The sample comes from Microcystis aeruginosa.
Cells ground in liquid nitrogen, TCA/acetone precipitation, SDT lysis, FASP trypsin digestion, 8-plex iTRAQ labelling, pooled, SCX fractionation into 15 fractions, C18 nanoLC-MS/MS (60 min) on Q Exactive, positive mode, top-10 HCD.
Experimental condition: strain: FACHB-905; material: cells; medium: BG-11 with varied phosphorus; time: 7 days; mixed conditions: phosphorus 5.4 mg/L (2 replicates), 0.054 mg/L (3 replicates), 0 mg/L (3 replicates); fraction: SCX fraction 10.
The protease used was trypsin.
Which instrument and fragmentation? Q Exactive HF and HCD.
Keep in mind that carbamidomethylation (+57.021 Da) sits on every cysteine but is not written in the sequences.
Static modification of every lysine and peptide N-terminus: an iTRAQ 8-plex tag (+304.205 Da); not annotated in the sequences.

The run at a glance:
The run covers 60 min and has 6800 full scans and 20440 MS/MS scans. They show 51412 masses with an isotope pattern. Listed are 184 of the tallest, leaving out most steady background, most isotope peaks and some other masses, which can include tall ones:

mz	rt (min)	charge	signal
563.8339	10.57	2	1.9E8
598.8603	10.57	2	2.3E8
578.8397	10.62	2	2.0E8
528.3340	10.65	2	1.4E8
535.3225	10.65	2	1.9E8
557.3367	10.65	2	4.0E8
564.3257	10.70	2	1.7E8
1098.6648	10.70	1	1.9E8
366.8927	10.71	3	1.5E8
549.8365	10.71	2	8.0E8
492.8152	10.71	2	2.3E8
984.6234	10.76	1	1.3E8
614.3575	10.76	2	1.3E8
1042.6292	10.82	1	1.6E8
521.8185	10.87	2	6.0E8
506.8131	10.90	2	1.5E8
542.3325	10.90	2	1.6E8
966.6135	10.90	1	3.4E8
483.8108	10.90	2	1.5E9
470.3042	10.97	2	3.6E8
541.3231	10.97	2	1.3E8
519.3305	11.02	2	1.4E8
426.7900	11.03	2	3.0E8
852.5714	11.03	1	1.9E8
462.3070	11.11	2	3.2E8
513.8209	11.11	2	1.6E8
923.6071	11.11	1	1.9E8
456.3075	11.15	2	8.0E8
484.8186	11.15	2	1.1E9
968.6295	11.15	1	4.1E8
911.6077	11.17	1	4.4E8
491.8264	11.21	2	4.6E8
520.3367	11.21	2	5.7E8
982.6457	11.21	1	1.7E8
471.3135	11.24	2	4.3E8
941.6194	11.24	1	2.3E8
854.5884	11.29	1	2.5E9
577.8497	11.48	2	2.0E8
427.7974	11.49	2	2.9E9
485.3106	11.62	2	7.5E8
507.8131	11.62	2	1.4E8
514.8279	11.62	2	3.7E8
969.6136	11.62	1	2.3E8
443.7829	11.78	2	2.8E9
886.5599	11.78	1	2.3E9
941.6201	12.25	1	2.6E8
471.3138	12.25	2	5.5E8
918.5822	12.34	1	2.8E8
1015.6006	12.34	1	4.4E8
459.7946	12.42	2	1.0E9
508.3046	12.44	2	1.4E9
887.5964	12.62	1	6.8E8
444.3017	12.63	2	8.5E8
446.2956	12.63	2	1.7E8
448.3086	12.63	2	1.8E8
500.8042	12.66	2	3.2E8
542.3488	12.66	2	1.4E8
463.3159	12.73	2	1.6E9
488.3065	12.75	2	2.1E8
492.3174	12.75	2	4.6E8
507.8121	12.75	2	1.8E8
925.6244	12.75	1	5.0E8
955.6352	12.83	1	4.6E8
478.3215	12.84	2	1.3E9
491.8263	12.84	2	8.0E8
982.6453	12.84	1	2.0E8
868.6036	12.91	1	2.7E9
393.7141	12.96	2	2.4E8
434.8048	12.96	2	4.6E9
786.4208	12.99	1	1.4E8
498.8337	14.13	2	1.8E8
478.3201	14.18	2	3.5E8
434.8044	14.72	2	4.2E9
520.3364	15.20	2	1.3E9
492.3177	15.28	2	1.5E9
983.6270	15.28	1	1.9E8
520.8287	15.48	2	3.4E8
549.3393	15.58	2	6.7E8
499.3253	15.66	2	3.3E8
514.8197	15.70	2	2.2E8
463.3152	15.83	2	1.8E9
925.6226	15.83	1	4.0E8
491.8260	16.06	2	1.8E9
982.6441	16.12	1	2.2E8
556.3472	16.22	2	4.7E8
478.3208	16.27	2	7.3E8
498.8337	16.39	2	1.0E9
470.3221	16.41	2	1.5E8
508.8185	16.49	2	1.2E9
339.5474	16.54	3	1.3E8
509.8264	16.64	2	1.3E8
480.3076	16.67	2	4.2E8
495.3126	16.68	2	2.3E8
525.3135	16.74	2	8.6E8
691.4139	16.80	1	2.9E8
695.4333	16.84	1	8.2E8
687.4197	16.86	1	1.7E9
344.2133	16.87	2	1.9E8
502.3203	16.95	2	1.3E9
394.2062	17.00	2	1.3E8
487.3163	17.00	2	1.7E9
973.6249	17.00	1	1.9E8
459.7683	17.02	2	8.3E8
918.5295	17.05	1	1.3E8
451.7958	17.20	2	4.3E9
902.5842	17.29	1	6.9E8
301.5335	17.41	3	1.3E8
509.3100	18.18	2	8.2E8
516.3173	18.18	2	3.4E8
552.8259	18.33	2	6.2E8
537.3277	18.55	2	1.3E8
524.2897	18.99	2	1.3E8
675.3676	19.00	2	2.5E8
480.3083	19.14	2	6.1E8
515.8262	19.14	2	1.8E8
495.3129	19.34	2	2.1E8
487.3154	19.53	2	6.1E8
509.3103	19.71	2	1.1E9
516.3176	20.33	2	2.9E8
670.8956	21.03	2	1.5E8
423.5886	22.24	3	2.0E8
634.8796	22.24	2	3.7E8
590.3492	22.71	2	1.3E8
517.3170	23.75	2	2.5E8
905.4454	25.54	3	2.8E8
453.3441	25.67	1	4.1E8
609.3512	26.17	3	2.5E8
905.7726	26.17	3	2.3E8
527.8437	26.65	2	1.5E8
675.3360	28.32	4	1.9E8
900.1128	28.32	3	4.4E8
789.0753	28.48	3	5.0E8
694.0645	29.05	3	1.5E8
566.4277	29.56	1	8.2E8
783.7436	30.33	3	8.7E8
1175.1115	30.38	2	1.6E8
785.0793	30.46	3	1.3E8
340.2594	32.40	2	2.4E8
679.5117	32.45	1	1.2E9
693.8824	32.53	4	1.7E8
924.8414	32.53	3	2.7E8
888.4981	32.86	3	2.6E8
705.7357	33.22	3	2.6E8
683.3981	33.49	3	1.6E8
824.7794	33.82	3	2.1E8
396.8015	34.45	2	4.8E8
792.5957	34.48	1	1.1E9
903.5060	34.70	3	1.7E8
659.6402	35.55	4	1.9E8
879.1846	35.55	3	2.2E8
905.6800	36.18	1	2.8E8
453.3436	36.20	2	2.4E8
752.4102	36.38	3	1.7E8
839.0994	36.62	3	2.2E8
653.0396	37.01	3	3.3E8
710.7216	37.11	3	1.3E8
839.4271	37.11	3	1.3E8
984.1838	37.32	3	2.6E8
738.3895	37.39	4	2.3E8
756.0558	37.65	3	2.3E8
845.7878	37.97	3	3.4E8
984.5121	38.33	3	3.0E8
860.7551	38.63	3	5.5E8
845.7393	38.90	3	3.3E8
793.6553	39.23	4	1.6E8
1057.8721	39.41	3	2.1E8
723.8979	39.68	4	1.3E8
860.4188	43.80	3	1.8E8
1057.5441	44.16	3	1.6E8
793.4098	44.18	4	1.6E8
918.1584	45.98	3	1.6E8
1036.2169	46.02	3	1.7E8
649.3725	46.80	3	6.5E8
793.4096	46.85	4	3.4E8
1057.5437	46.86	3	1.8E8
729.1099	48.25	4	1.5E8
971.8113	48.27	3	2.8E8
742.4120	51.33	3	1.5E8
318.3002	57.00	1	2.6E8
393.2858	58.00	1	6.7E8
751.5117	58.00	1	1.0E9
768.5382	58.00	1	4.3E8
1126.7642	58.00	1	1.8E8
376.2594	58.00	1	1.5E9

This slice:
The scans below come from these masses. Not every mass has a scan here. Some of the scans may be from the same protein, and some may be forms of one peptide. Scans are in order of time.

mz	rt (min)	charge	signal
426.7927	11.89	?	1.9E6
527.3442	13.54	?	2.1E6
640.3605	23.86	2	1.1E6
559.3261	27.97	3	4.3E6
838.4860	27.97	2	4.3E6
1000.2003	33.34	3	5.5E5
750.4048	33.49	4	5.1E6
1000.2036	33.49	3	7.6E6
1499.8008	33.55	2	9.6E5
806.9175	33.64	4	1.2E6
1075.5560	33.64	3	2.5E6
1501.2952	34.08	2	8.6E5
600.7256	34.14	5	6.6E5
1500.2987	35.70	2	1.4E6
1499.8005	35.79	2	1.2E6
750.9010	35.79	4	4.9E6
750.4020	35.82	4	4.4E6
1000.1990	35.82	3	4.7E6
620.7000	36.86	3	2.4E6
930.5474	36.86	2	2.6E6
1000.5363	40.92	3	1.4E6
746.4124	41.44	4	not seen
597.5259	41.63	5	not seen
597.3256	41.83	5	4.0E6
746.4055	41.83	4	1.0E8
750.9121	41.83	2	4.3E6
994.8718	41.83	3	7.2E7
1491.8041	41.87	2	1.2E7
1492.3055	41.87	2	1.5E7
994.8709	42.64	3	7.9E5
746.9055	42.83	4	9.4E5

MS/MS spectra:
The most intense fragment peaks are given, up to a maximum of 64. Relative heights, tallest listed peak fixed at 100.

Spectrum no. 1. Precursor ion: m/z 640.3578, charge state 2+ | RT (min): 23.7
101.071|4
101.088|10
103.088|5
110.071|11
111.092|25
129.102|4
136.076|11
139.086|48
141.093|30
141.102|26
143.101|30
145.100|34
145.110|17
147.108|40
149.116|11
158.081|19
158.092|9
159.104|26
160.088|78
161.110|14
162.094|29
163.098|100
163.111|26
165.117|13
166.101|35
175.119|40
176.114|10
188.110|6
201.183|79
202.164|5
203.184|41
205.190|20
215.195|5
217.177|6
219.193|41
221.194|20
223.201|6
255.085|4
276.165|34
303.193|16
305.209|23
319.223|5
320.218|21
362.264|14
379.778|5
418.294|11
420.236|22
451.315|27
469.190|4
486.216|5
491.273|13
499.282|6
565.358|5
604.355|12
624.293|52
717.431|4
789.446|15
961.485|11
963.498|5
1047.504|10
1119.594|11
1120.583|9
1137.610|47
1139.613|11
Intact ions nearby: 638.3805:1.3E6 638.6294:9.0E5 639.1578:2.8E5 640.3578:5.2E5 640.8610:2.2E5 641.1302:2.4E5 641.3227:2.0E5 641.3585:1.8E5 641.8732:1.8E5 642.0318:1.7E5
Best hit: GEILASETR
P(correct): 90%
Source protein: ATP synthase subunit alpha (atpA, B0JWV1)
Annotated peaks: [(175.119, "y1"), (276.165, "y2"), (789.446, "y7"), (491.273, "b2"), (604.355, "b3"), (717.431, "b4"), (158.092, "y1-NH3"), (305.209, "tag ion")]

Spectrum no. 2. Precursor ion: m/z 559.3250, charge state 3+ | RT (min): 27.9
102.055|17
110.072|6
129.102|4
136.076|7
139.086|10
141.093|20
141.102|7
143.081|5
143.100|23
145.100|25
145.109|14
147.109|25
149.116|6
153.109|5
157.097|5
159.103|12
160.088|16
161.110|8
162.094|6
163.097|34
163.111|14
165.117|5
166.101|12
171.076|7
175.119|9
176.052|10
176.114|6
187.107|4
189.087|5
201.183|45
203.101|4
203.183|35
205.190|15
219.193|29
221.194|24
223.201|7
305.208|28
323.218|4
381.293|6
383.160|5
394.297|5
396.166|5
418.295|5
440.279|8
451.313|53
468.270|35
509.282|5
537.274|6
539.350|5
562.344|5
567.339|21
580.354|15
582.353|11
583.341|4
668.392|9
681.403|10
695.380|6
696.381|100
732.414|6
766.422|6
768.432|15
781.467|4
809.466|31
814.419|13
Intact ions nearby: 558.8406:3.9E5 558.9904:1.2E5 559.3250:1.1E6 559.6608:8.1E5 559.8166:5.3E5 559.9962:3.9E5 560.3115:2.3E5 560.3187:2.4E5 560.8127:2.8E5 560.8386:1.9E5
Best hit: YVEIVSTEK
P(correct): 99%
Source protein: ATP synthase subunit alpha (atpA, B0JWV1)
Annotated peaks: [(451.313, "y1"), (580.354, "y2"), (681.403, "y3"), (768.432, "y4"), (468.270, "b1"), (567.339, "b2"), (696.381, "b3"), (809.466, "b4"), (562.344, "y2-H2O"), (440.279, "a1"), (539.350, "a2"), (668.392, "a3"), (781.467, "a4"), (102.055, "immonium E"), (136.076, "immonium Y"), (305.208, "tag ion")]

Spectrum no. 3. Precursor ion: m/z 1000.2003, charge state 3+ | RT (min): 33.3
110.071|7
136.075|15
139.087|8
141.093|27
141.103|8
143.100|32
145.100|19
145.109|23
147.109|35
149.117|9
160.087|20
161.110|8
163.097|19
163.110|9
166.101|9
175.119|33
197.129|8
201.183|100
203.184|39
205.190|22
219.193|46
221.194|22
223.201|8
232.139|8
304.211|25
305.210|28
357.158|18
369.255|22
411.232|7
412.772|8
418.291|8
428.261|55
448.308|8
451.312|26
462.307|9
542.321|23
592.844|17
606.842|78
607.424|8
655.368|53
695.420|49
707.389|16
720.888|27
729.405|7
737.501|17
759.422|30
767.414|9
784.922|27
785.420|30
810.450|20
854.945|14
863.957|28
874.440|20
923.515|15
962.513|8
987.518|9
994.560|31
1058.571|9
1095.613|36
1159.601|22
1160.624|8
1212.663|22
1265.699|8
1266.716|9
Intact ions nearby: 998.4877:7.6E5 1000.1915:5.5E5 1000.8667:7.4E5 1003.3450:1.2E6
Best hit: KSVCEPMQTGITAIDAM(ox)IPVGR
P(correct): 99%
Source protein: ATP synthase subunit alpha (atpA, B0JWV1)
Annotated peaks: [(175.119, "y1"), (232.139, "y2"), (428.261, "y4"), (759.422, "y7"), (874.440, "y8"), (987.518, "y9"), (1058.571, "y10"), (1159.601, "y11"), (737.501, "b1"), (369.255, "b1++"), (412.772, "b2++"), (462.307, "b3++"), (542.321, "b4++"), (1212.663, "b5"), (606.842, "b5++"), (655.368, "b6++"), (720.888, "b7++"), (784.922, "b8++"), (863.957, "b10++"), (411.232, "y4-NH3"), (695.420, "y7-CH4SO"), (994.560, "y10-CH4SO"), (1095.613, "y11-CH4SO"), (854.945, "b10-H2O++"), (962.513, "b12-NH3++"), (357.158, "internal PMQ"), (305.210, "tag ion"), (785.420, "b8++ 13C")]

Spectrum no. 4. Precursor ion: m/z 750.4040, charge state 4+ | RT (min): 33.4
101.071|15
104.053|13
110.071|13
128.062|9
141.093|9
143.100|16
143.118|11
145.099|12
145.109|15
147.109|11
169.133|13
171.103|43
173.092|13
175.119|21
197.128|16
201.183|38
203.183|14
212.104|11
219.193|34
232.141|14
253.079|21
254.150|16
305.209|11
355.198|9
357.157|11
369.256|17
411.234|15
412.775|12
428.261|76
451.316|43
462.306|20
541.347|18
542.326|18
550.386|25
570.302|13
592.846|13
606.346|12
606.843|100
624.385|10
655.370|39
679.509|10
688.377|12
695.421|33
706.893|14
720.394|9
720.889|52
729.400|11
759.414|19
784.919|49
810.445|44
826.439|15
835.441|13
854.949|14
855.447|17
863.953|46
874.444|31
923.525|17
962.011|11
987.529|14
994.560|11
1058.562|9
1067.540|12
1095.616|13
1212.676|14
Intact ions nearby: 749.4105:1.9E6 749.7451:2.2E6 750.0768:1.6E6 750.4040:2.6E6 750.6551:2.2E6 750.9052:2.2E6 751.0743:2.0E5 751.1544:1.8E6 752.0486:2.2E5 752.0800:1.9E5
The same neutral mass as scan 3, at another charge and at about the same time. Recurring here: that scan's b10++, y1, y2, y4, y7, y8, y9 and y10.
Best hit: KSVCEPMQTGITAIDAM(ox)IPVGR
P(correct): 99%
Source protein: ATP synthase subunit alpha (atpA, B0JWV1)
Annotated peaks: [(175.119, "y1"), (232.141, "y2"), (428.261, "y4"), (541.347, "y5"), (688.377, "y6"), (759.414, "y7"), (874.444, "y8"), (987.529, "y9"), (1058.562, "y10"), (369.256, "b1++"), (412.775, "b2++"), (462.306, "b3++"), (542.326, "b4++"), (1212.676, "b5"), (606.843, "b5++"), (655.370, "b6++"), (720.889, "b7++"), (784.919, "b8++"), (835.441, "b9++"), (863.953, "b10++"), (411.234, "y4-NH3"), (695.421, "y7-CH4SO"), (810.445, "y8-CH4SO"), (923.525, "y9-CH4SO"), (994.560, "y10-CH4SO"), (1095.616, "y11-CH4SO"), (826.439, "b9-H2O++"), (854.949, "b10-H2O++"), (855.447, "b10-NH3++"), (962.011, "b12-H2O++"), (169.133, "internal PV-CO"), (173.092, "internal TA"), (197.128, "internal PV"), (254.150, "internal PVG"), (357.157, "internal PMQ"), (101.071, "immonium Q"), (104.053, "immonium M"), (305.209, "tag ion")]

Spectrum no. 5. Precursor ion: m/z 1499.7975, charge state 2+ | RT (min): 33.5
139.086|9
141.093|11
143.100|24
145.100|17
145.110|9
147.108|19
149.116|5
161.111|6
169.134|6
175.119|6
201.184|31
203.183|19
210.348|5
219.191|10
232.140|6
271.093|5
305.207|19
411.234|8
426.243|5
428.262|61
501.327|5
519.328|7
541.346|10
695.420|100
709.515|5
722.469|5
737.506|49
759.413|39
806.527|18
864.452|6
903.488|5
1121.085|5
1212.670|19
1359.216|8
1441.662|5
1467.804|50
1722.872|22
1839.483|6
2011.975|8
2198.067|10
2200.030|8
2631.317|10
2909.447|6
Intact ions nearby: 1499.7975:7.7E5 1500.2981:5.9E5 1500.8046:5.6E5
Same neutral mass as scan 3, at another charge and at about the same time. Shared peaks include scan 3's b1, b5, y1, y2, y4 and y7.
Best hit: KSVCEPMQTGITAIDAM(ox)IPVGR
P(correct): 85%
Source protein: ATP synthase subunit alpha (atpA, B0JWV1)
Annotated peaks: [(175.119, "y1"), (232.140, "y2"), (428.262, "y4"), (541.346, "y5"), (759.413, "y7"), (737.506, "b1"), (1212.670, "b5"), (411.234, "y4-NH3"), (695.420, "y7-CH4SO"), (806.527, "b2-H2O"), (709.515, "a1"), (1467.804, "precursor-CH4SO++")]

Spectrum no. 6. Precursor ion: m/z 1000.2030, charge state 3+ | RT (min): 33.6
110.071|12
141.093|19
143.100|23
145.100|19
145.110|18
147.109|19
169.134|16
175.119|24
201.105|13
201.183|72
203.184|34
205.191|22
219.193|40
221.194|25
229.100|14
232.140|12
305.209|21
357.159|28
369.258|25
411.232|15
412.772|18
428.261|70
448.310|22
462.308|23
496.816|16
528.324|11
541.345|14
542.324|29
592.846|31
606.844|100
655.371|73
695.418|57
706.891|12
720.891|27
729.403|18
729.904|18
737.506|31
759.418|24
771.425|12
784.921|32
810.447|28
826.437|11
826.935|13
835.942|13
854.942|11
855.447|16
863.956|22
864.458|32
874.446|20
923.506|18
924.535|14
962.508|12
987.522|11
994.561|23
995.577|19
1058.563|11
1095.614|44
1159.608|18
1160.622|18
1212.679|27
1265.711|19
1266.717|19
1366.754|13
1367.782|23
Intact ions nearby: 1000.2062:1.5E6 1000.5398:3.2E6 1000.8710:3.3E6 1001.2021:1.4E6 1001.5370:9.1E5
The same neutral mass as scan 4, at another charge and at about the same time. Recurring here: scan 4's y1, y2, y4, y5, y7, y8, y9 and y10.
Best hit: KSVCEPMQTGITAIDAM(ox)IPVGR
P(correct): 99%
Source protein: ATP synthase subunit alpha (atpA, B0JWV1)
Annotated peaks: [(175.119, "y1"), (232.140, "y2"), (428.261, "y4"), (541.345, "y5"), (759.418, "y7"), (874.446, "y8"), (987.522, "y9"), (1058.563, "y10"), (1159.608, "y11"), (737.506, "b1"), (369.258, "b1++"), (412.772, "b2++"), (462.308, "b3++"), (542.324, "b4++"), (1212.679, "b5"), (606.844, "b5++"), (655.371, "b6++"), (720.891, "b7++"), (784.921, "b8++"), (863.956, "b10++"), (411.232, "y4-NH3"), (695.418, "y7-CH4SO"), (810.447, "y8-CH4SO"), (994.561, "y10-CH4SO"), (1095.614, "y11-CH4SO"), (1265.711, "y13-CH4SO"), (826.437, "b9-H2O++"), (826.935, "b9-NH3++"), (854.942, "b10-H2O++"), (855.447, "b10-NH3++"), (962.508, "b12-NH3++"), (201.105, "internal PM-CO"), (229.100, "internal PM"), (357.159, "internal PMQ"), (305.209, "tag ion"), (864.458, "b10++ 13C"), (1160.622, "y11 13C"), (1266.717, "y13-CH4SO 13C")]

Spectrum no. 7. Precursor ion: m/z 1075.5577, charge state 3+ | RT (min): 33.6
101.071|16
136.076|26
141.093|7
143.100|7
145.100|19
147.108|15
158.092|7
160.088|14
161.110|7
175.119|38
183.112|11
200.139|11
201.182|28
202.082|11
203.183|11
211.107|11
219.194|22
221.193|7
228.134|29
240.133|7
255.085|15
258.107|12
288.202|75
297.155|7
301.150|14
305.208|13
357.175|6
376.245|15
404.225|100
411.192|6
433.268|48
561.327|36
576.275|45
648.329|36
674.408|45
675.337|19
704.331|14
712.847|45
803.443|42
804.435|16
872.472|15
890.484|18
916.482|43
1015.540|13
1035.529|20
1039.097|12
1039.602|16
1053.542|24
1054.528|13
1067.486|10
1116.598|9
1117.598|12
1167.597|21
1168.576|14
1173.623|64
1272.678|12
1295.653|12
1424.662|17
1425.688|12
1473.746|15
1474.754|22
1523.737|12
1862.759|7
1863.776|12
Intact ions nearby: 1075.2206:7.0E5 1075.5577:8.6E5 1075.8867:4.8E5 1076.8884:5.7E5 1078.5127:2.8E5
Best hit: QQIESYNQEVQVSNVGTVLQVGDGTAR isolated at M+1
P(correct): 98%
Source protein: ATP synthase subunit alpha (atpA, B0JWV1)
Annotated peaks: [(175.119, "y1"), (404.225, "y4"), (576.275, "y6"), (675.337, "y7"), (916.482, "y9"), (1015.540, "y10"), (1116.598, "y11"), (1173.623, "y12"), (1272.678, "y13"), (1473.746, "y15"), (433.268, "b1"), (561.327, "b2"), (674.408, "b3"), (803.443, "b4"), (890.484, "b5"), (1053.542, "b6"), (1167.597, "b7"), (1295.653, "b8"), (1424.662, "b9"), (1523.737, "b10"), (158.092, "y1-NH3"), (872.472, "b5-H2O"), (1035.529, "b6-H2O"), (200.139, "internal VQ-CO"), (202.082, "internal SN"), (228.134, "internal VQ"), (258.107, "internal QE"), (301.150, "internal VSN"), (357.175, "internal QEV"), (101.071, "immonium Q"), (136.076, "immonium Y"), (1117.598, "y11 13C"), (1474.754, "y15 13C")]

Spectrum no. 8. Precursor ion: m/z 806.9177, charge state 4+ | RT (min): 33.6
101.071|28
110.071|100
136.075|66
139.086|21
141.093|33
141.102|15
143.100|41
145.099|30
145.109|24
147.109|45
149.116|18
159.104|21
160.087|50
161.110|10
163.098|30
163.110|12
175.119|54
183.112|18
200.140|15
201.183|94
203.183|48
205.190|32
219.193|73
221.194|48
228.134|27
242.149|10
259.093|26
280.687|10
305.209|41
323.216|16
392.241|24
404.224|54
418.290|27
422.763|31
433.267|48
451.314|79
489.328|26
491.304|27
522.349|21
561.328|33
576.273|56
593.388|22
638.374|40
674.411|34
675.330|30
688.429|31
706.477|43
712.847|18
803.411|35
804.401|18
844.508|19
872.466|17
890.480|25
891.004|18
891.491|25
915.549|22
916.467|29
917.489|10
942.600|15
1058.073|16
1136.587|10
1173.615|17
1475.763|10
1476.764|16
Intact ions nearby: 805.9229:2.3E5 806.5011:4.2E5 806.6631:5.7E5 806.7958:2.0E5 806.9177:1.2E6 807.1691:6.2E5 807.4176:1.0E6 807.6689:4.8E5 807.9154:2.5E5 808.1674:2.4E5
Best hit: QQIESYNQEVQVSNVGTVLQVGDGTAR isolated at M+1
P(correct): 85%
Source protein: ATP synthase subunit alpha (atpA, B0JWV1)
Annotated peaks: [(175.119, "y1"), (404.224, "y4"), (576.273, "y6"), (675.330, "y7"), (803.411, "y8"), (916.467, "y9"), (1173.615, "y12"), (433.267, "b1"), (561.328, "b2"), (674.411, "b3"), (890.480, "b5"), (891.491, "y18-H2O++"), (872.466, "b5-H2O"), (101.071, "immonium Q"), (136.075, "immonium Y"), (305.209, "tag ion")]

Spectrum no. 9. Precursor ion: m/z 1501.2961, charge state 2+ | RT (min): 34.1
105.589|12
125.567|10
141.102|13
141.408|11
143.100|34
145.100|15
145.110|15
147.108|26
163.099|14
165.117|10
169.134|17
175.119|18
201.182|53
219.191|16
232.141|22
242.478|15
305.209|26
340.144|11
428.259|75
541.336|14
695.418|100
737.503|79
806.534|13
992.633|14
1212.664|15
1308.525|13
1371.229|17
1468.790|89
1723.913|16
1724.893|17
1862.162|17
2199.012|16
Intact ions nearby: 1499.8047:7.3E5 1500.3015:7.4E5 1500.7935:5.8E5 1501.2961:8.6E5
Best hit: KSVCEPM(ox)QTGITAIDAMIPVGR isolated at M+3
P(correct): 40%
Not ruled out: KSVCEPMQTGITAIDAM(ox)IPVGR isolated at M+3 (confidence 25%); KSVCEPM(ox)Q(deam)TGITAIDAMIPVGR isolated at M+2 (confidence 20%)
Source protein: ATP synthase subunit alpha (atpA, B0JWV1)
Annotated peaks for the leading candidate: [(175.119, "y1"), (232.141, "y2"), (428.259, "y4"), (541.336, "y5"), (737.503, "b1"), (1212.664, "b5"), (806.534, "b2-H2O"), (1724.893, "b10-H2O"), (305.209, "tag ion")]

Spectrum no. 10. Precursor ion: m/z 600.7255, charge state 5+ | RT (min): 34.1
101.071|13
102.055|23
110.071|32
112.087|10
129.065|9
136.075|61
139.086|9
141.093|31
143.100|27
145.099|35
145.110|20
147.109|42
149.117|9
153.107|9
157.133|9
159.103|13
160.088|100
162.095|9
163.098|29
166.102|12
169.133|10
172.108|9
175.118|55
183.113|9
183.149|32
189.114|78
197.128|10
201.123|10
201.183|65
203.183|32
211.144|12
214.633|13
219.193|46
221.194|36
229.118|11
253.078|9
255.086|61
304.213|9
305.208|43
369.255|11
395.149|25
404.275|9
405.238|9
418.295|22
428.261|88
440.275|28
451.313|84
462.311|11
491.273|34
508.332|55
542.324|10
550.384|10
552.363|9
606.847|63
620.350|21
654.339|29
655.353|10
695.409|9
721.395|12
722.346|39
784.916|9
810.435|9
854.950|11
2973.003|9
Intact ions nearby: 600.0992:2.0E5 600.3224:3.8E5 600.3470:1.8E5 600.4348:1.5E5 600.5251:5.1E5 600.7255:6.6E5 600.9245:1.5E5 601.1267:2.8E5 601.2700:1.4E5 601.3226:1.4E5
Best hit: KSVCEPMQTGITAIDAM(ox)IPVGR isolated at M+1
P(correct): 60%
Not ruled out: KSVCEPM(ox)QTGITAIDAMIPVGR isolated at M+1 (confidence 10%)
Same sequence; the site is what is uncertain.
Source protein: ATP synthase subunit alpha (atpA, B0JWV1), if the peptide is right
Annotated peaks for the leading candidate: [(175.118, "y1"), (428.261, "y4"), (214.633, "y4++"), (369.255, "b1++"), (462.311, "b3++"), (542.324, "b4++"), (606.847, "b5++"), (784.916, "b8++"), (854.950, "b10-H2O++"), (101.071, "immonium Q"), (102.055, "immonium E"), (112.087, "immonium R-NH3")]

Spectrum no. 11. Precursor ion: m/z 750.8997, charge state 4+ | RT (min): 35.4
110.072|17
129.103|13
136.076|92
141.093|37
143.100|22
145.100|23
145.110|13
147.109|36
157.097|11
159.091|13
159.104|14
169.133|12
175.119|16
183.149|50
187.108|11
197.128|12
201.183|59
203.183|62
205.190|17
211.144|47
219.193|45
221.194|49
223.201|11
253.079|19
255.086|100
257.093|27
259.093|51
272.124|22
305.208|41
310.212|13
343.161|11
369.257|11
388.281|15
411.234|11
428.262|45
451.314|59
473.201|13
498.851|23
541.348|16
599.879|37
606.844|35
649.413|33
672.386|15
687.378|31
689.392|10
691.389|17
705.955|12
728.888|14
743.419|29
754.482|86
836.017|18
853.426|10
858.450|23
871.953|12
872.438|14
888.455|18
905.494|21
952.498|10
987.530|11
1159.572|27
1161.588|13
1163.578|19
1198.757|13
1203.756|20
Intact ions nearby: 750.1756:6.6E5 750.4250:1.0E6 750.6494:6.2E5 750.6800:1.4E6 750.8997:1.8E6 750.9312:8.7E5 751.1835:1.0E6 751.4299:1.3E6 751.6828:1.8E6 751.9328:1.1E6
Best hit: KSVCEPM(ox)QTGITAIDAMIPVGR isolated at M+2
P(correct): 50%
Not ruled out: KSVCEPM(ox)Q(deam)TGITAIDAMIPVGR isolated at M+1 (confidence 40%)
The 1 Da shift has two readings: isotope or deamidation.
Source protein: ATP synthase subunit alpha (atpA, B0JWV1)
Annotated peaks for the leading candidate: [(175.119, "y1"), (428.262, "y4"), (541.348, "y5"), (672.386, "y6"), (743.419, "y7"), (858.450, "y8"), (369.257, "b1++"), (606.844, "b5++"), (728.888, "b7++"), (871.953, "b10++"), (411.234, "y4-NH3")]

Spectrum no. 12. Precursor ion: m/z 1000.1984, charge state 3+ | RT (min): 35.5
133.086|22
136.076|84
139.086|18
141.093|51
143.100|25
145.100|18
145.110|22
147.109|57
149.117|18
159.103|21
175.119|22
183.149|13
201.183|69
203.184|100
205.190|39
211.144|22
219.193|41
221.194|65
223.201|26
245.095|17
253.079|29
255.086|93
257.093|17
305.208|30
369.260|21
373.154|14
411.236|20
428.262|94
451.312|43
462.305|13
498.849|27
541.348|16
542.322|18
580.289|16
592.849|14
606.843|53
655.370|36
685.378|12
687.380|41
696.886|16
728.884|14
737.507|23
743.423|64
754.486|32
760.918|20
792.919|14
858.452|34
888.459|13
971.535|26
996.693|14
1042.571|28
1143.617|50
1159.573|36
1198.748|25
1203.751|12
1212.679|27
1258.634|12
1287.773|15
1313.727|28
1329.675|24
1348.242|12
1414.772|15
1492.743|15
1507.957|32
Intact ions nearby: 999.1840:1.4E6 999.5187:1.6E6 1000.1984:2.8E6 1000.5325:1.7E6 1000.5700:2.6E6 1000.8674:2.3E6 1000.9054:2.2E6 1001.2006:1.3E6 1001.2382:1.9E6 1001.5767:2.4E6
The same precursor as scan 3, but 2 min later. A modification may sit on another residue here, which would move the fragments between the two sites. Recurring here: that scan's b1++, b3++, b4++, b5, b5++, b6++, y1 and y4.
Best hit: KSVCEPM(ox)QTGITAIDAMIPVGR
P(correct): 99%
Source protein: ATP synthase subunit alpha (atpA, B0JWV1)
Annotated peaks: [(175.119, "y1"), (428.262, "y4"), (541.348, "y5"), (743.423, "y7"), (858.452, "y8"), (971.535, "y9"), (1042.571, "y10"), (1143.617, "y11"), (1313.727, "y13"), (1414.772, "y14"), (737.507, "b1"), (369.260, "b1++"), (462.305, "b3++"), (542.322, "b4++"), (1212.679, "b5"), (606.843, "b5++"), (655.370, "b6++"), (728.884, "b7++"), (792.919, "b8++"), (411.236, "y4-NH3"), (373.154, "internal PM(ox)Q")]

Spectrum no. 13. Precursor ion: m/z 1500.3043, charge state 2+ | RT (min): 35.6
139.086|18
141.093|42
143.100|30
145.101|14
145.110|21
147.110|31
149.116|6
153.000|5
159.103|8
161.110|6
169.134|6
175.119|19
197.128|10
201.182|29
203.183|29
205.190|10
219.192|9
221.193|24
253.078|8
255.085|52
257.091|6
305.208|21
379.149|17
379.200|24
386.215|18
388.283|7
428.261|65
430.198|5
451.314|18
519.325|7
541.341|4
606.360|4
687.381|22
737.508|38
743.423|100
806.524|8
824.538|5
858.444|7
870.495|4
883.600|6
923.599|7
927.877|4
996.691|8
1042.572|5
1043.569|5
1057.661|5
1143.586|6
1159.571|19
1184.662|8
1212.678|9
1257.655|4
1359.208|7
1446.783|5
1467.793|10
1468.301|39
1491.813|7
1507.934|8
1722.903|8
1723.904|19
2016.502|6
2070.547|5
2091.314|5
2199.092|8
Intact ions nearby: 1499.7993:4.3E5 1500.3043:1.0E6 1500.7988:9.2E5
Best hit: KSVCEPM(ox)QTGITAIDAMIPVGR isolated at M+1
P(correct): 90%
Source protein: ATP synthase subunit alpha (atpA, B0JWV1)
Annotated peaks: [(175.119, "y1"), (428.261, "y4"), (541.341, "y5"), (743.423, "y7"), (858.444, "y8"), (1042.572, "y10"), (737.508, "b1"), (824.538, "b2"), (923.599, "b3"), (1212.678, "b5"), (1722.903, "y17-CH4SO"), (806.524, "b2-H2O"), (1467.793, "precursor-CH4SO++"), (305.208, "tag ion"), (1043.569, "y10 13C"), (1468.301, "precursor-CH4SO++ 13C"), (1723.904, "y17-CH4SO 13C")]

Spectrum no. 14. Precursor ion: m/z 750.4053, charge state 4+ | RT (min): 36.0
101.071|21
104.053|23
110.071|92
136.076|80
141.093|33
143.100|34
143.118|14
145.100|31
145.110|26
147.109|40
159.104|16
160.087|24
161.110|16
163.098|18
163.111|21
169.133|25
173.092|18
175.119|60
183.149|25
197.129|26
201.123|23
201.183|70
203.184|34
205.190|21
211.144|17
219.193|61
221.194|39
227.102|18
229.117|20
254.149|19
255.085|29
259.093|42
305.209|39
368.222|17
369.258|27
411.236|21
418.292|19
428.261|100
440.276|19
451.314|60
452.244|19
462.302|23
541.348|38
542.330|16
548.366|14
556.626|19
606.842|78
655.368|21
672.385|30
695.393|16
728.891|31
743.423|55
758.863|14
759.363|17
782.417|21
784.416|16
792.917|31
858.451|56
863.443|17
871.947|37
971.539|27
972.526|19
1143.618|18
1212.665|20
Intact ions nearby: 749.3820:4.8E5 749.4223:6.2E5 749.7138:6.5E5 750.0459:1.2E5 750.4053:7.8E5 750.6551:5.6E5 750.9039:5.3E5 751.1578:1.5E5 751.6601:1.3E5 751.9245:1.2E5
The same neutral mass as scan 6, at another charge, but 2 min later. A modification may sit on another residue here, which would move the fragments between the two sites. The peaks in common include scan 6's b3++, b4++, b5, b5++, b6++, y1, y4 and y5.
Best hit: KSVCEPM(ox)QTGITAIDAMIPVGR
P(correct): 99%
Source protein: ATP synthase subunit alpha (atpA, B0JWV1)
Annotated peaks: [(175.119, "y1"), (428.261, "y4"), (541.348, "y5"), (672.385, "y6"), (743.423, "y7"), (858.451, "y8"), (971.539, "y9"), (1143.618, "y11"), (369.258, "b1++"), (462.302, "b3++"), (542.330, "b4++"), (1212.665, "b5"), (606.842, "b5++"), (655.368, "b6++"), (728.891, "b7++"), (792.917, "b8++"), (871.947, "b10++"), (411.236, "y4-NH3"), (784.416, "b8-NH3++"), (863.443, "b10-NH3++"), (254.149, "internal PVG"), (101.071, "immonium Q"), (104.053, "immonium M")]

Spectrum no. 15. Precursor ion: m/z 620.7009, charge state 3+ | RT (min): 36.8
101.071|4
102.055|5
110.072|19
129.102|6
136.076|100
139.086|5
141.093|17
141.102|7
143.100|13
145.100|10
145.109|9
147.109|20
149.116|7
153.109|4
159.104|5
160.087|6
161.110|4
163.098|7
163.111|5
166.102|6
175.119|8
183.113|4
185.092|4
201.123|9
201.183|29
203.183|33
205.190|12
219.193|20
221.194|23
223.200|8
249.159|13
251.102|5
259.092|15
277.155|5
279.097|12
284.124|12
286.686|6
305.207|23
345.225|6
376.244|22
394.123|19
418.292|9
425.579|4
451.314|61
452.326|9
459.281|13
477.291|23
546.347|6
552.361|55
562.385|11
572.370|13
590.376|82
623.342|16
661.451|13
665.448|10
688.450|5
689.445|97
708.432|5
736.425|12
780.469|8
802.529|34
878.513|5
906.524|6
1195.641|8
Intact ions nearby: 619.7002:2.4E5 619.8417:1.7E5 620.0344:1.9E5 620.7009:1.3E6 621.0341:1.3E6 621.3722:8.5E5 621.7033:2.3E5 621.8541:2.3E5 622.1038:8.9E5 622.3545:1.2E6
Best hit: ATLVIYDDLTK
P(correct): 99%
Source protein: ATP synthase subunit alpha (atpA, B0JWV1)
Annotated peaks: [(451.314, "y1"), (552.361, "y2"), (665.448, "y3"), (780.469, "y4"), (376.244, "b1"), (477.291, "b2"), (590.376, "b3"), (689.445, "b4"), (802.529, "b5"), (1195.641, "b8"), (459.281, "b2-H2O"), (572.370, "b3-H2O"), (562.385, "a3"), (661.451, "a4"), (251.102, "internal YD-CO"), (279.097, "internal YD"), (394.123, "internal YDD"), (136.076, "immonium Y"), (305.207, "tag ion")]

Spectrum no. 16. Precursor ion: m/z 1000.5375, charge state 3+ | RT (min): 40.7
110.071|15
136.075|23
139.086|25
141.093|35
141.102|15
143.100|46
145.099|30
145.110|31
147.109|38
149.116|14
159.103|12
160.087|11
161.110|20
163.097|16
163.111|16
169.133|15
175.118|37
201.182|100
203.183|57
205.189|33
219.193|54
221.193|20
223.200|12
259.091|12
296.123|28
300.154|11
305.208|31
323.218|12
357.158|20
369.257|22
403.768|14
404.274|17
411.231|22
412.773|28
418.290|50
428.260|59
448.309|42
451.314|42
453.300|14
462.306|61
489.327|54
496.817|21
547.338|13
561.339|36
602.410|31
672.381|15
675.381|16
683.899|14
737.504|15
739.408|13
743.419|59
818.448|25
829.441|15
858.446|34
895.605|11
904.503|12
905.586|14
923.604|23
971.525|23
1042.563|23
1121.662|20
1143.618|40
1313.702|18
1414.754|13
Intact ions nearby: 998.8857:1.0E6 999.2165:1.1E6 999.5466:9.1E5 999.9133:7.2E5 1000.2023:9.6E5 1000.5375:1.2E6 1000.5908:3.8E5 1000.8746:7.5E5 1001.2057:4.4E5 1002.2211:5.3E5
Best hit: KSVCEPM(ox)QTGITAIDAMIPVGR isolated at M+1
P(correct): 98%
Source protein: ATP synthase subunit alpha (atpA, B0JWV1)
Annotated peaks: [(175.118, "y1"), (428.260, "y4"), (672.381, "y6"), (743.419, "y7"), (858.446, "y8"), (971.525, "y9"), (1042.563, "y10"), (1143.618, "y11"), (1313.702, "y13"), (1414.754, "y14"), (737.504, "b1"), (369.257, "b1++"), (412.773, "b2++"), (923.604, "b3"), (462.306, "b3++"), (411.231, "y4-NH3"), (403.768, "b2-H2O++"), (905.586, "b3-H2O"), (453.300, "b3-H2O++"), (895.605, "a3"), (300.154, "internal AID"), (305.208, "tag ion")]

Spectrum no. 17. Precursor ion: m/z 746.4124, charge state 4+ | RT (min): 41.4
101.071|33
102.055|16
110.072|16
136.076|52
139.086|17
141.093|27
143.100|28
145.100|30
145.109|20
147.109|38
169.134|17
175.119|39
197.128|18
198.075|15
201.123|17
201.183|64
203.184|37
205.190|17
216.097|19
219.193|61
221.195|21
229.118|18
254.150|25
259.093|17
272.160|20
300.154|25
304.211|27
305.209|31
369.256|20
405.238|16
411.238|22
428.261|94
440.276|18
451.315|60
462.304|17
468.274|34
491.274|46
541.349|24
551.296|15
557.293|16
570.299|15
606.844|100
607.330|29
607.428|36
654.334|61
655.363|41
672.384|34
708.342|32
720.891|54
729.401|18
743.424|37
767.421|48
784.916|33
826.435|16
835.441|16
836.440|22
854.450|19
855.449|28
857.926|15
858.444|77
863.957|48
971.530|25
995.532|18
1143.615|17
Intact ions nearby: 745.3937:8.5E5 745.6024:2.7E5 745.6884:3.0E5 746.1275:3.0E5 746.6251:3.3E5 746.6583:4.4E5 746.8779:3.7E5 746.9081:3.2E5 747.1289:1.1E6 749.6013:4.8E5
Against scan 12, this peptide measures about 15.95 Da lighter. Shared peaks include scan 12's b6++, y1, y4, y5, y7, y8, y9 and y11. Moved by the same mass, divided by the ion's charge: scan 12's b7++ to 720.891.
Best hit: KSVCEPMQTGITAIDAMIPVGR
P(correct): 90%
Source protein: ATP synthase subunit alpha (atpA, B0JWV1)
Annotated peaks: [(175.119, "y1"), (428.261, "y4"), (541.349, "y5"), (672.384, "y6"), (743.424, "y7"), (858.444, "y8"), (971.530, "y9"), (1143.615, "y11"), (369.256, "b1++"), (462.304, "b3++"), (606.844, "b5++"), (655.363, "b6++"), (720.891, "b7++"), (784.916, "b8++"), (835.441, "b9++"), (863.957, "b10++"), (411.238, "y4-NH3"), (826.435, "b9-H2O++"), (855.449, "b10-NH3++"), (254.150, "internal PVG"), (272.160, "internal TGI"), (300.154, "internal AID"), (101.071, "immonium Q"), (102.055, "immonium E"), (305.209, "tag ion")]

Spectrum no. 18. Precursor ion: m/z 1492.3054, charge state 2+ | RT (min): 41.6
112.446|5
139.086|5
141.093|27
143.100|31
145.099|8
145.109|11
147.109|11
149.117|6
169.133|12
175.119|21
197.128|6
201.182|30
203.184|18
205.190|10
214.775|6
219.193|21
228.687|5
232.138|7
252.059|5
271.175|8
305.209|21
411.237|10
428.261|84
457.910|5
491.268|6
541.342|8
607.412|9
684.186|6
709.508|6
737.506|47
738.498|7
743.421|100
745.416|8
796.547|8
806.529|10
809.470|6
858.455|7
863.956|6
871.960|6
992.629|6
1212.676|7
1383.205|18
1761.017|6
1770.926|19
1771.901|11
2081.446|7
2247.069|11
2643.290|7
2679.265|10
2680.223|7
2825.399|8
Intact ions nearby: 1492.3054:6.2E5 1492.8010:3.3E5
Best hit: KSVCEPMQTGITAIDAMIPVGR isolated at M+1
P(correct): 90%
Source protein: ATP synthase subunit alpha (atpA, B0JWV1)
Annotated peaks: [(175.119, "y1"), (232.138, "y2"), (428.261, "y4"), (541.342, "y5"), (743.421, "y7"), (858.455, "y8"), (1770.926, "y17"), (737.506, "b1"), (1212.676, "b5"), (411.237, "y4-NH3"), (806.529, "b2-H2O"), (709.508, "a1"), (796.547, "a2"), (169.133, "internal PV-CO"), (197.128, "internal PV"), (305.209, "tag ion")]

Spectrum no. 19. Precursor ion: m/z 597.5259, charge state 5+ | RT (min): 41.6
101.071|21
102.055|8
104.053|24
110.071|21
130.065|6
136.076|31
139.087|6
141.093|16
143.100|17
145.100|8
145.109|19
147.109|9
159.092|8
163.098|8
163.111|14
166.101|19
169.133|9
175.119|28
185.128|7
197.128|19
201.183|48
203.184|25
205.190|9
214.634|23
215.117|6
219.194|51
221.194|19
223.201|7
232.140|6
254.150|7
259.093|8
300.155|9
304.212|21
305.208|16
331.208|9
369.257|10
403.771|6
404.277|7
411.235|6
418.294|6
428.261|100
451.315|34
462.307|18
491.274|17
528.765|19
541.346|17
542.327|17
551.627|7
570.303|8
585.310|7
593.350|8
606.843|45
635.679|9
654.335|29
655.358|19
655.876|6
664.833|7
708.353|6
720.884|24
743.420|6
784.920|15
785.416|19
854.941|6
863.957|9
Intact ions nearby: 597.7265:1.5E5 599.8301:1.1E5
Best hit: KSVCEPMQTGITAIDAMIPVGR isolated at M+1
P(correct): 99%
Source protein: ATP synthase subunit alpha (atpA, B0JWV1)
Annotated peaks: [(175.119, "y1"), (232.140, "y2"), (331.208, "y3"), (428.261, "y4"), (214.634, "y4++"), (541.346, "y5"), (743.420, "y7"), (369.257, "b1++"), (462.307, "b3++"), (542.327, "b4++"), (606.843, "b5++"), (720.884, "b7++"), (784.920, "b8++"), (863.957, "b10++"), (215.117, "y2-NH3"), (411.235, "y4-NH3"), (655.358, "y6-NH3"), (403.771, "b2-H2O++"), (854.941, "b10-H2O++"), (254.150, "internal PVG"), (300.155, "internal AID"), (101.071, "immonium Q"), (102.055, "immonium E"), (104.053, "immonium M"), (785.416, "b8++ 13C")]

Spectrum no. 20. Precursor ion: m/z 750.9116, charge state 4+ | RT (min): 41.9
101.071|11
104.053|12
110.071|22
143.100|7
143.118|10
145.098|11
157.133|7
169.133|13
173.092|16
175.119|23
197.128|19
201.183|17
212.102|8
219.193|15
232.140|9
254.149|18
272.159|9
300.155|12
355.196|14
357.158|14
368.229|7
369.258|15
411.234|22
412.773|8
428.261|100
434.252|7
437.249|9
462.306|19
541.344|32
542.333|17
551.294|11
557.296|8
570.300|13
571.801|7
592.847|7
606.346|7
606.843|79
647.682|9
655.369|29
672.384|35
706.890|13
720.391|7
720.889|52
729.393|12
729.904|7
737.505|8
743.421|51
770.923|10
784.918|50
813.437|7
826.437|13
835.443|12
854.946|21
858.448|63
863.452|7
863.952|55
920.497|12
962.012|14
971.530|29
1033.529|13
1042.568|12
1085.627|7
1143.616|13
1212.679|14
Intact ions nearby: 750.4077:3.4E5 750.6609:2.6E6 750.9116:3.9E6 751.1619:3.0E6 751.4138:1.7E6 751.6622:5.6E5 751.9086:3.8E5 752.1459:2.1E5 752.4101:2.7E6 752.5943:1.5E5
Best hit: KSVCEPM(ox)QTGITAIDAMIPVGR isolated at M+2
P(correct): 90%
Source protein: ATP synthase subunit alpha (atpA, B0JWV1)
Annotated peaks: [(175.119, "y1"), (232.140, "y2"), (428.261, "y4"), (541.344, "y5"), (672.384, "y6"), (743.421, "y7"), (858.448, "y8"), (971.530, "y9"), (1042.568, "y10"), (1143.616, "y11"), (737.505, "b1"), (369.258, "b1++"), (412.773, "b2++"), (462.306, "b3++"), (1212.679, "b5"), (606.843, "b5++"), (655.369, "b6++"), (411.234, "y4-NH3"), (145.098, "internal TA-CO"), (169.133, "internal PV-CO"), (173.092, "internal TA"), (197.128, "internal PV"), (254.149, "internal PVG"), (272.159, "internal TGI"), (300.155, "internal AID"), (101.071, "immonium Q"), (104.053, "immonium M")]

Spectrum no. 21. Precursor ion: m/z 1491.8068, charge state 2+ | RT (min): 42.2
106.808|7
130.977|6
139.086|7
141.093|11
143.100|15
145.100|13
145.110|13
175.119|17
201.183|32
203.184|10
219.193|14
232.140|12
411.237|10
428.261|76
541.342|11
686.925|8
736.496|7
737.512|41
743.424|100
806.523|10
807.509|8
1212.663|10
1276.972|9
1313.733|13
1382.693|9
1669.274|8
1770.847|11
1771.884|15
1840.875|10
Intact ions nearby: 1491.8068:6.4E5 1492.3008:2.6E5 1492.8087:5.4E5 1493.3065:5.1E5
Same neutral mass as scan 17, in a different charge state. The peaks in common include scan 17's y1, y4, y5 and y7.
Best hit: KSVCEPMQTGITAIDAMIPVGR
P(correct): 90%
Source protein: ATP synthase subunit alpha (atpA, B0JWV1)
Annotated peaks: [(175.119, "y1"), (232.140, "y2"), (428.261, "y4"), (541.342, "y5"), (743.424, "y7"), (1313.733, "y13"), (737.512, "b1"), (411.237, "y4-NH3"), (806.523, "b2-H2O"), (807.509, "b2-NH3")]

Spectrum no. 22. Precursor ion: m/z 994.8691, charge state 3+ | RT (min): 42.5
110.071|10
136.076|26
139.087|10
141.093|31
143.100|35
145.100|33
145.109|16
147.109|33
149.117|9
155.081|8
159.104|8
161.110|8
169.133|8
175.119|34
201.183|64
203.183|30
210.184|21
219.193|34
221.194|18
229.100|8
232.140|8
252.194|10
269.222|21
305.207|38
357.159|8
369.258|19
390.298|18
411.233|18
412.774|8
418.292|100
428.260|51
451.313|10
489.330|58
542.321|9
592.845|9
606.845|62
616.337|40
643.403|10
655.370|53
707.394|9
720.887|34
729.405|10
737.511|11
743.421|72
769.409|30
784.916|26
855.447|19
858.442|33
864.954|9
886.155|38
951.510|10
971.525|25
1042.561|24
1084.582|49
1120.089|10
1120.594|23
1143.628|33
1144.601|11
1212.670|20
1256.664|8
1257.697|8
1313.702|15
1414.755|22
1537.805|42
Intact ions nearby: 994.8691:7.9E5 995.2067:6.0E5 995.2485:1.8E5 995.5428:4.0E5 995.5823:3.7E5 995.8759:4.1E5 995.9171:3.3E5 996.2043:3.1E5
The same neutral mass as scan 21, at another charge and at about the same time. Shared peaks include scan 21's b1, y1, y2, y4 and y7.
Best hit: KSVCEPMQTGITAIDAMIPVGR
P(correct): 99%
Source protein: ATP synthase subunit alpha (atpA, B0JWV1)
Annotated peaks: [(175.119, "y1"), (232.140, "y2"), (428.260, "y4"), (743.421, "y7"), (858.442, "y8"), (971.525, "y9"), (1042.561, "y10"), (1143.628, "y11"), (1313.702, "y13"), (1414.755, "y14"), (737.511, "b1"), (369.258, "b1++"), (412.774, "b2++"), (542.321, "b4++"), (1212.670, "b5"), (606.845, "b5++"), (655.370, "b6++"), (720.887, "b7++"), (784.916, "b8++"), (1120.594, "b15++"), (411.233, "y4-NH3"), (855.447, "b10-NH3++"), (357.159, "internal PMQ")]

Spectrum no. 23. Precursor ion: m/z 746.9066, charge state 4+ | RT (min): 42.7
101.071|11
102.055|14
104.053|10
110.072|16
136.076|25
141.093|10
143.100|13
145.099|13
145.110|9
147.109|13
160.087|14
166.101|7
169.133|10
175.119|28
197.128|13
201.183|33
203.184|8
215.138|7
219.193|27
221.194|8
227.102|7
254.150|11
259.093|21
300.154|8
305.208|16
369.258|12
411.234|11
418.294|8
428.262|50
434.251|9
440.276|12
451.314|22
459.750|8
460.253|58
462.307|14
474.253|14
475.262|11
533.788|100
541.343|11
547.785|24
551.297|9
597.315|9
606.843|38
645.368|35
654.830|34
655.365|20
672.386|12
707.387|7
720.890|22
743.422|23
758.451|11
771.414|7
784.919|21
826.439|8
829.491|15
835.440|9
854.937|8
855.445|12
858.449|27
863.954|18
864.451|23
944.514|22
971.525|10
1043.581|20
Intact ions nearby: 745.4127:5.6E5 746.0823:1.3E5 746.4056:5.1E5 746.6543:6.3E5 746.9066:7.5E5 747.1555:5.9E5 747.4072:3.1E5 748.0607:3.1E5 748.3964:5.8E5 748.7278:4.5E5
Best hit: KSVCEPMQTGITAIDAMIPVGR isolated at M+2
P(correct): 99%
Source protein: ATP synthase subunit alpha (atpA, B0JWV1)
Annotated peaks: [(175.119, "y1"), (428.262, "y4"), (541.343, "y5"), (672.386, "y6"), (743.422, "y7"), (858.449, "y8"), (971.525, "y9"), (369.258, "b1++"), (462.307, "b3++"), (606.843, "b5++"), (655.365, "b6++"), (720.890, "b7++"), (784.919, "b8++"), (835.440, "b9++"), (863.954, "b10++"), (411.234, "y4-NH3"), (826.439, "b9-H2O++"), (854.937, "b10-H2O++"), (855.445, "b10-NH3++"), (254.150, "internal PVG"), (300.154, "internal AID"), (101.071, "immonium Q"), (102.055, "immonium E"), (104.053, "immonium M"), (864.451, "b10++ 13C")]

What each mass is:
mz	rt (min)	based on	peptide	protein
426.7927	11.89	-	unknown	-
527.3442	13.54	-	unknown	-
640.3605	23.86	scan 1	GEILASETR	atpA
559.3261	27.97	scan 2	YVEIVSTEK	atpA
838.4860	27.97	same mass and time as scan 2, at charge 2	YVEIVSTEK	atpA
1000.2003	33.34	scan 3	KSVCEPMQTGITAIDAM(ox)IPVGR	atpA
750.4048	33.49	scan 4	KSVCEPMQTGITAIDAM(ox)IPVGR	atpA
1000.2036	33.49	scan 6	KSVCEPMQTGITAIDAM(ox)IPVGR	atpA
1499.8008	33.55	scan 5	KSVCEPMQTGITAIDAM(ox)IPVGR	atpA
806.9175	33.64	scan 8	QQIESYNQEVQVSNVGTVLQVGDGTAR isolated at M+1	atpA
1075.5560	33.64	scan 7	QQIESYNQEVQVSNVGTVLQVGDGTAR isolated at M+1	atpA
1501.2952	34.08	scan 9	KSVCEPM(ox)QTGITAIDAMIPVGR isolated at M+3 (modification uncertain)	atpA
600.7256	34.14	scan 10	KSVCEPMQTGITAIDAM(ox)IPVGR isolated at M+1 (uncertain)	atpA, if the peptide is right
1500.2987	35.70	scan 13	KSVCEPM(ox)QTGITAIDAMIPVGR isolated at M+1	atpA
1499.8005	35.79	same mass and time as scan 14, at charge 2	KSVCEPM(ox)QTGITAIDAMIPVGR	atpA
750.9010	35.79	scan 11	KSVCEPM(ox)QTGITAIDAMIPVGR isolated at M+2 (uncertain)	atpA
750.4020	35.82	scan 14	KSVCEPM(ox)QTGITAIDAMIPVGR	atpA
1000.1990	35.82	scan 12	KSVCEPM(ox)QTGITAIDAMIPVGR	atpA
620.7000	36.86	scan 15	ATLVIYDDLTK	atpA
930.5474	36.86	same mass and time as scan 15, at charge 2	ATLVIYDDLTK	atpA
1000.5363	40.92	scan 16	KSVCEPM(ox)QTGITAIDAMIPVGR isolated at M+1	atpA
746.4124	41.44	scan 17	KSVCEPMQTGITAIDAMIPVGR	atpA
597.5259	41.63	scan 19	KSVCEPMQTGITAIDAMIPVGR isolated at M+1	atpA
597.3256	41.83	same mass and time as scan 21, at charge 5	KSVCEPMQTGITAIDAMIPVGR	atpA
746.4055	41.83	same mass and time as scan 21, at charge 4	KSVCEPMQTGITAIDAMIPVGR	atpA
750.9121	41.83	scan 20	KSVCEPM(ox)QTGITAIDAMIPVGR isolated at M+2	atpA
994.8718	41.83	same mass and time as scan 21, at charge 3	KSVCEPMQTGITAIDAMIPVGR	atpA
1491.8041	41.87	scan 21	KSVCEPMQTGITAIDAMIPVGR	atpA
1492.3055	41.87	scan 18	KSVCEPMQTGITAIDAMIPVGR isolated at M+1	atpA
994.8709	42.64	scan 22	KSVCEPMQTGITAIDAMIPVGR	atpA
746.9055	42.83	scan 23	KSVCEPMQTGITAIDAMIPVGR isolated at M+2	atpA

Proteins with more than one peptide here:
- Scans 1, 2, 3, 4, 5, 6, 7, 8, 9, 11, 12, 13, 14, 15, 16, 17, 18, 19, 20, 21, 22 and 23: 5 peptides of ATP synthase subunit alpha (atpA, B0JWV1). These scans cover residues 15-41, 120-128, 141-162, 256-266 and 472-480 of its 502 residues. Scan 10 may belong here too.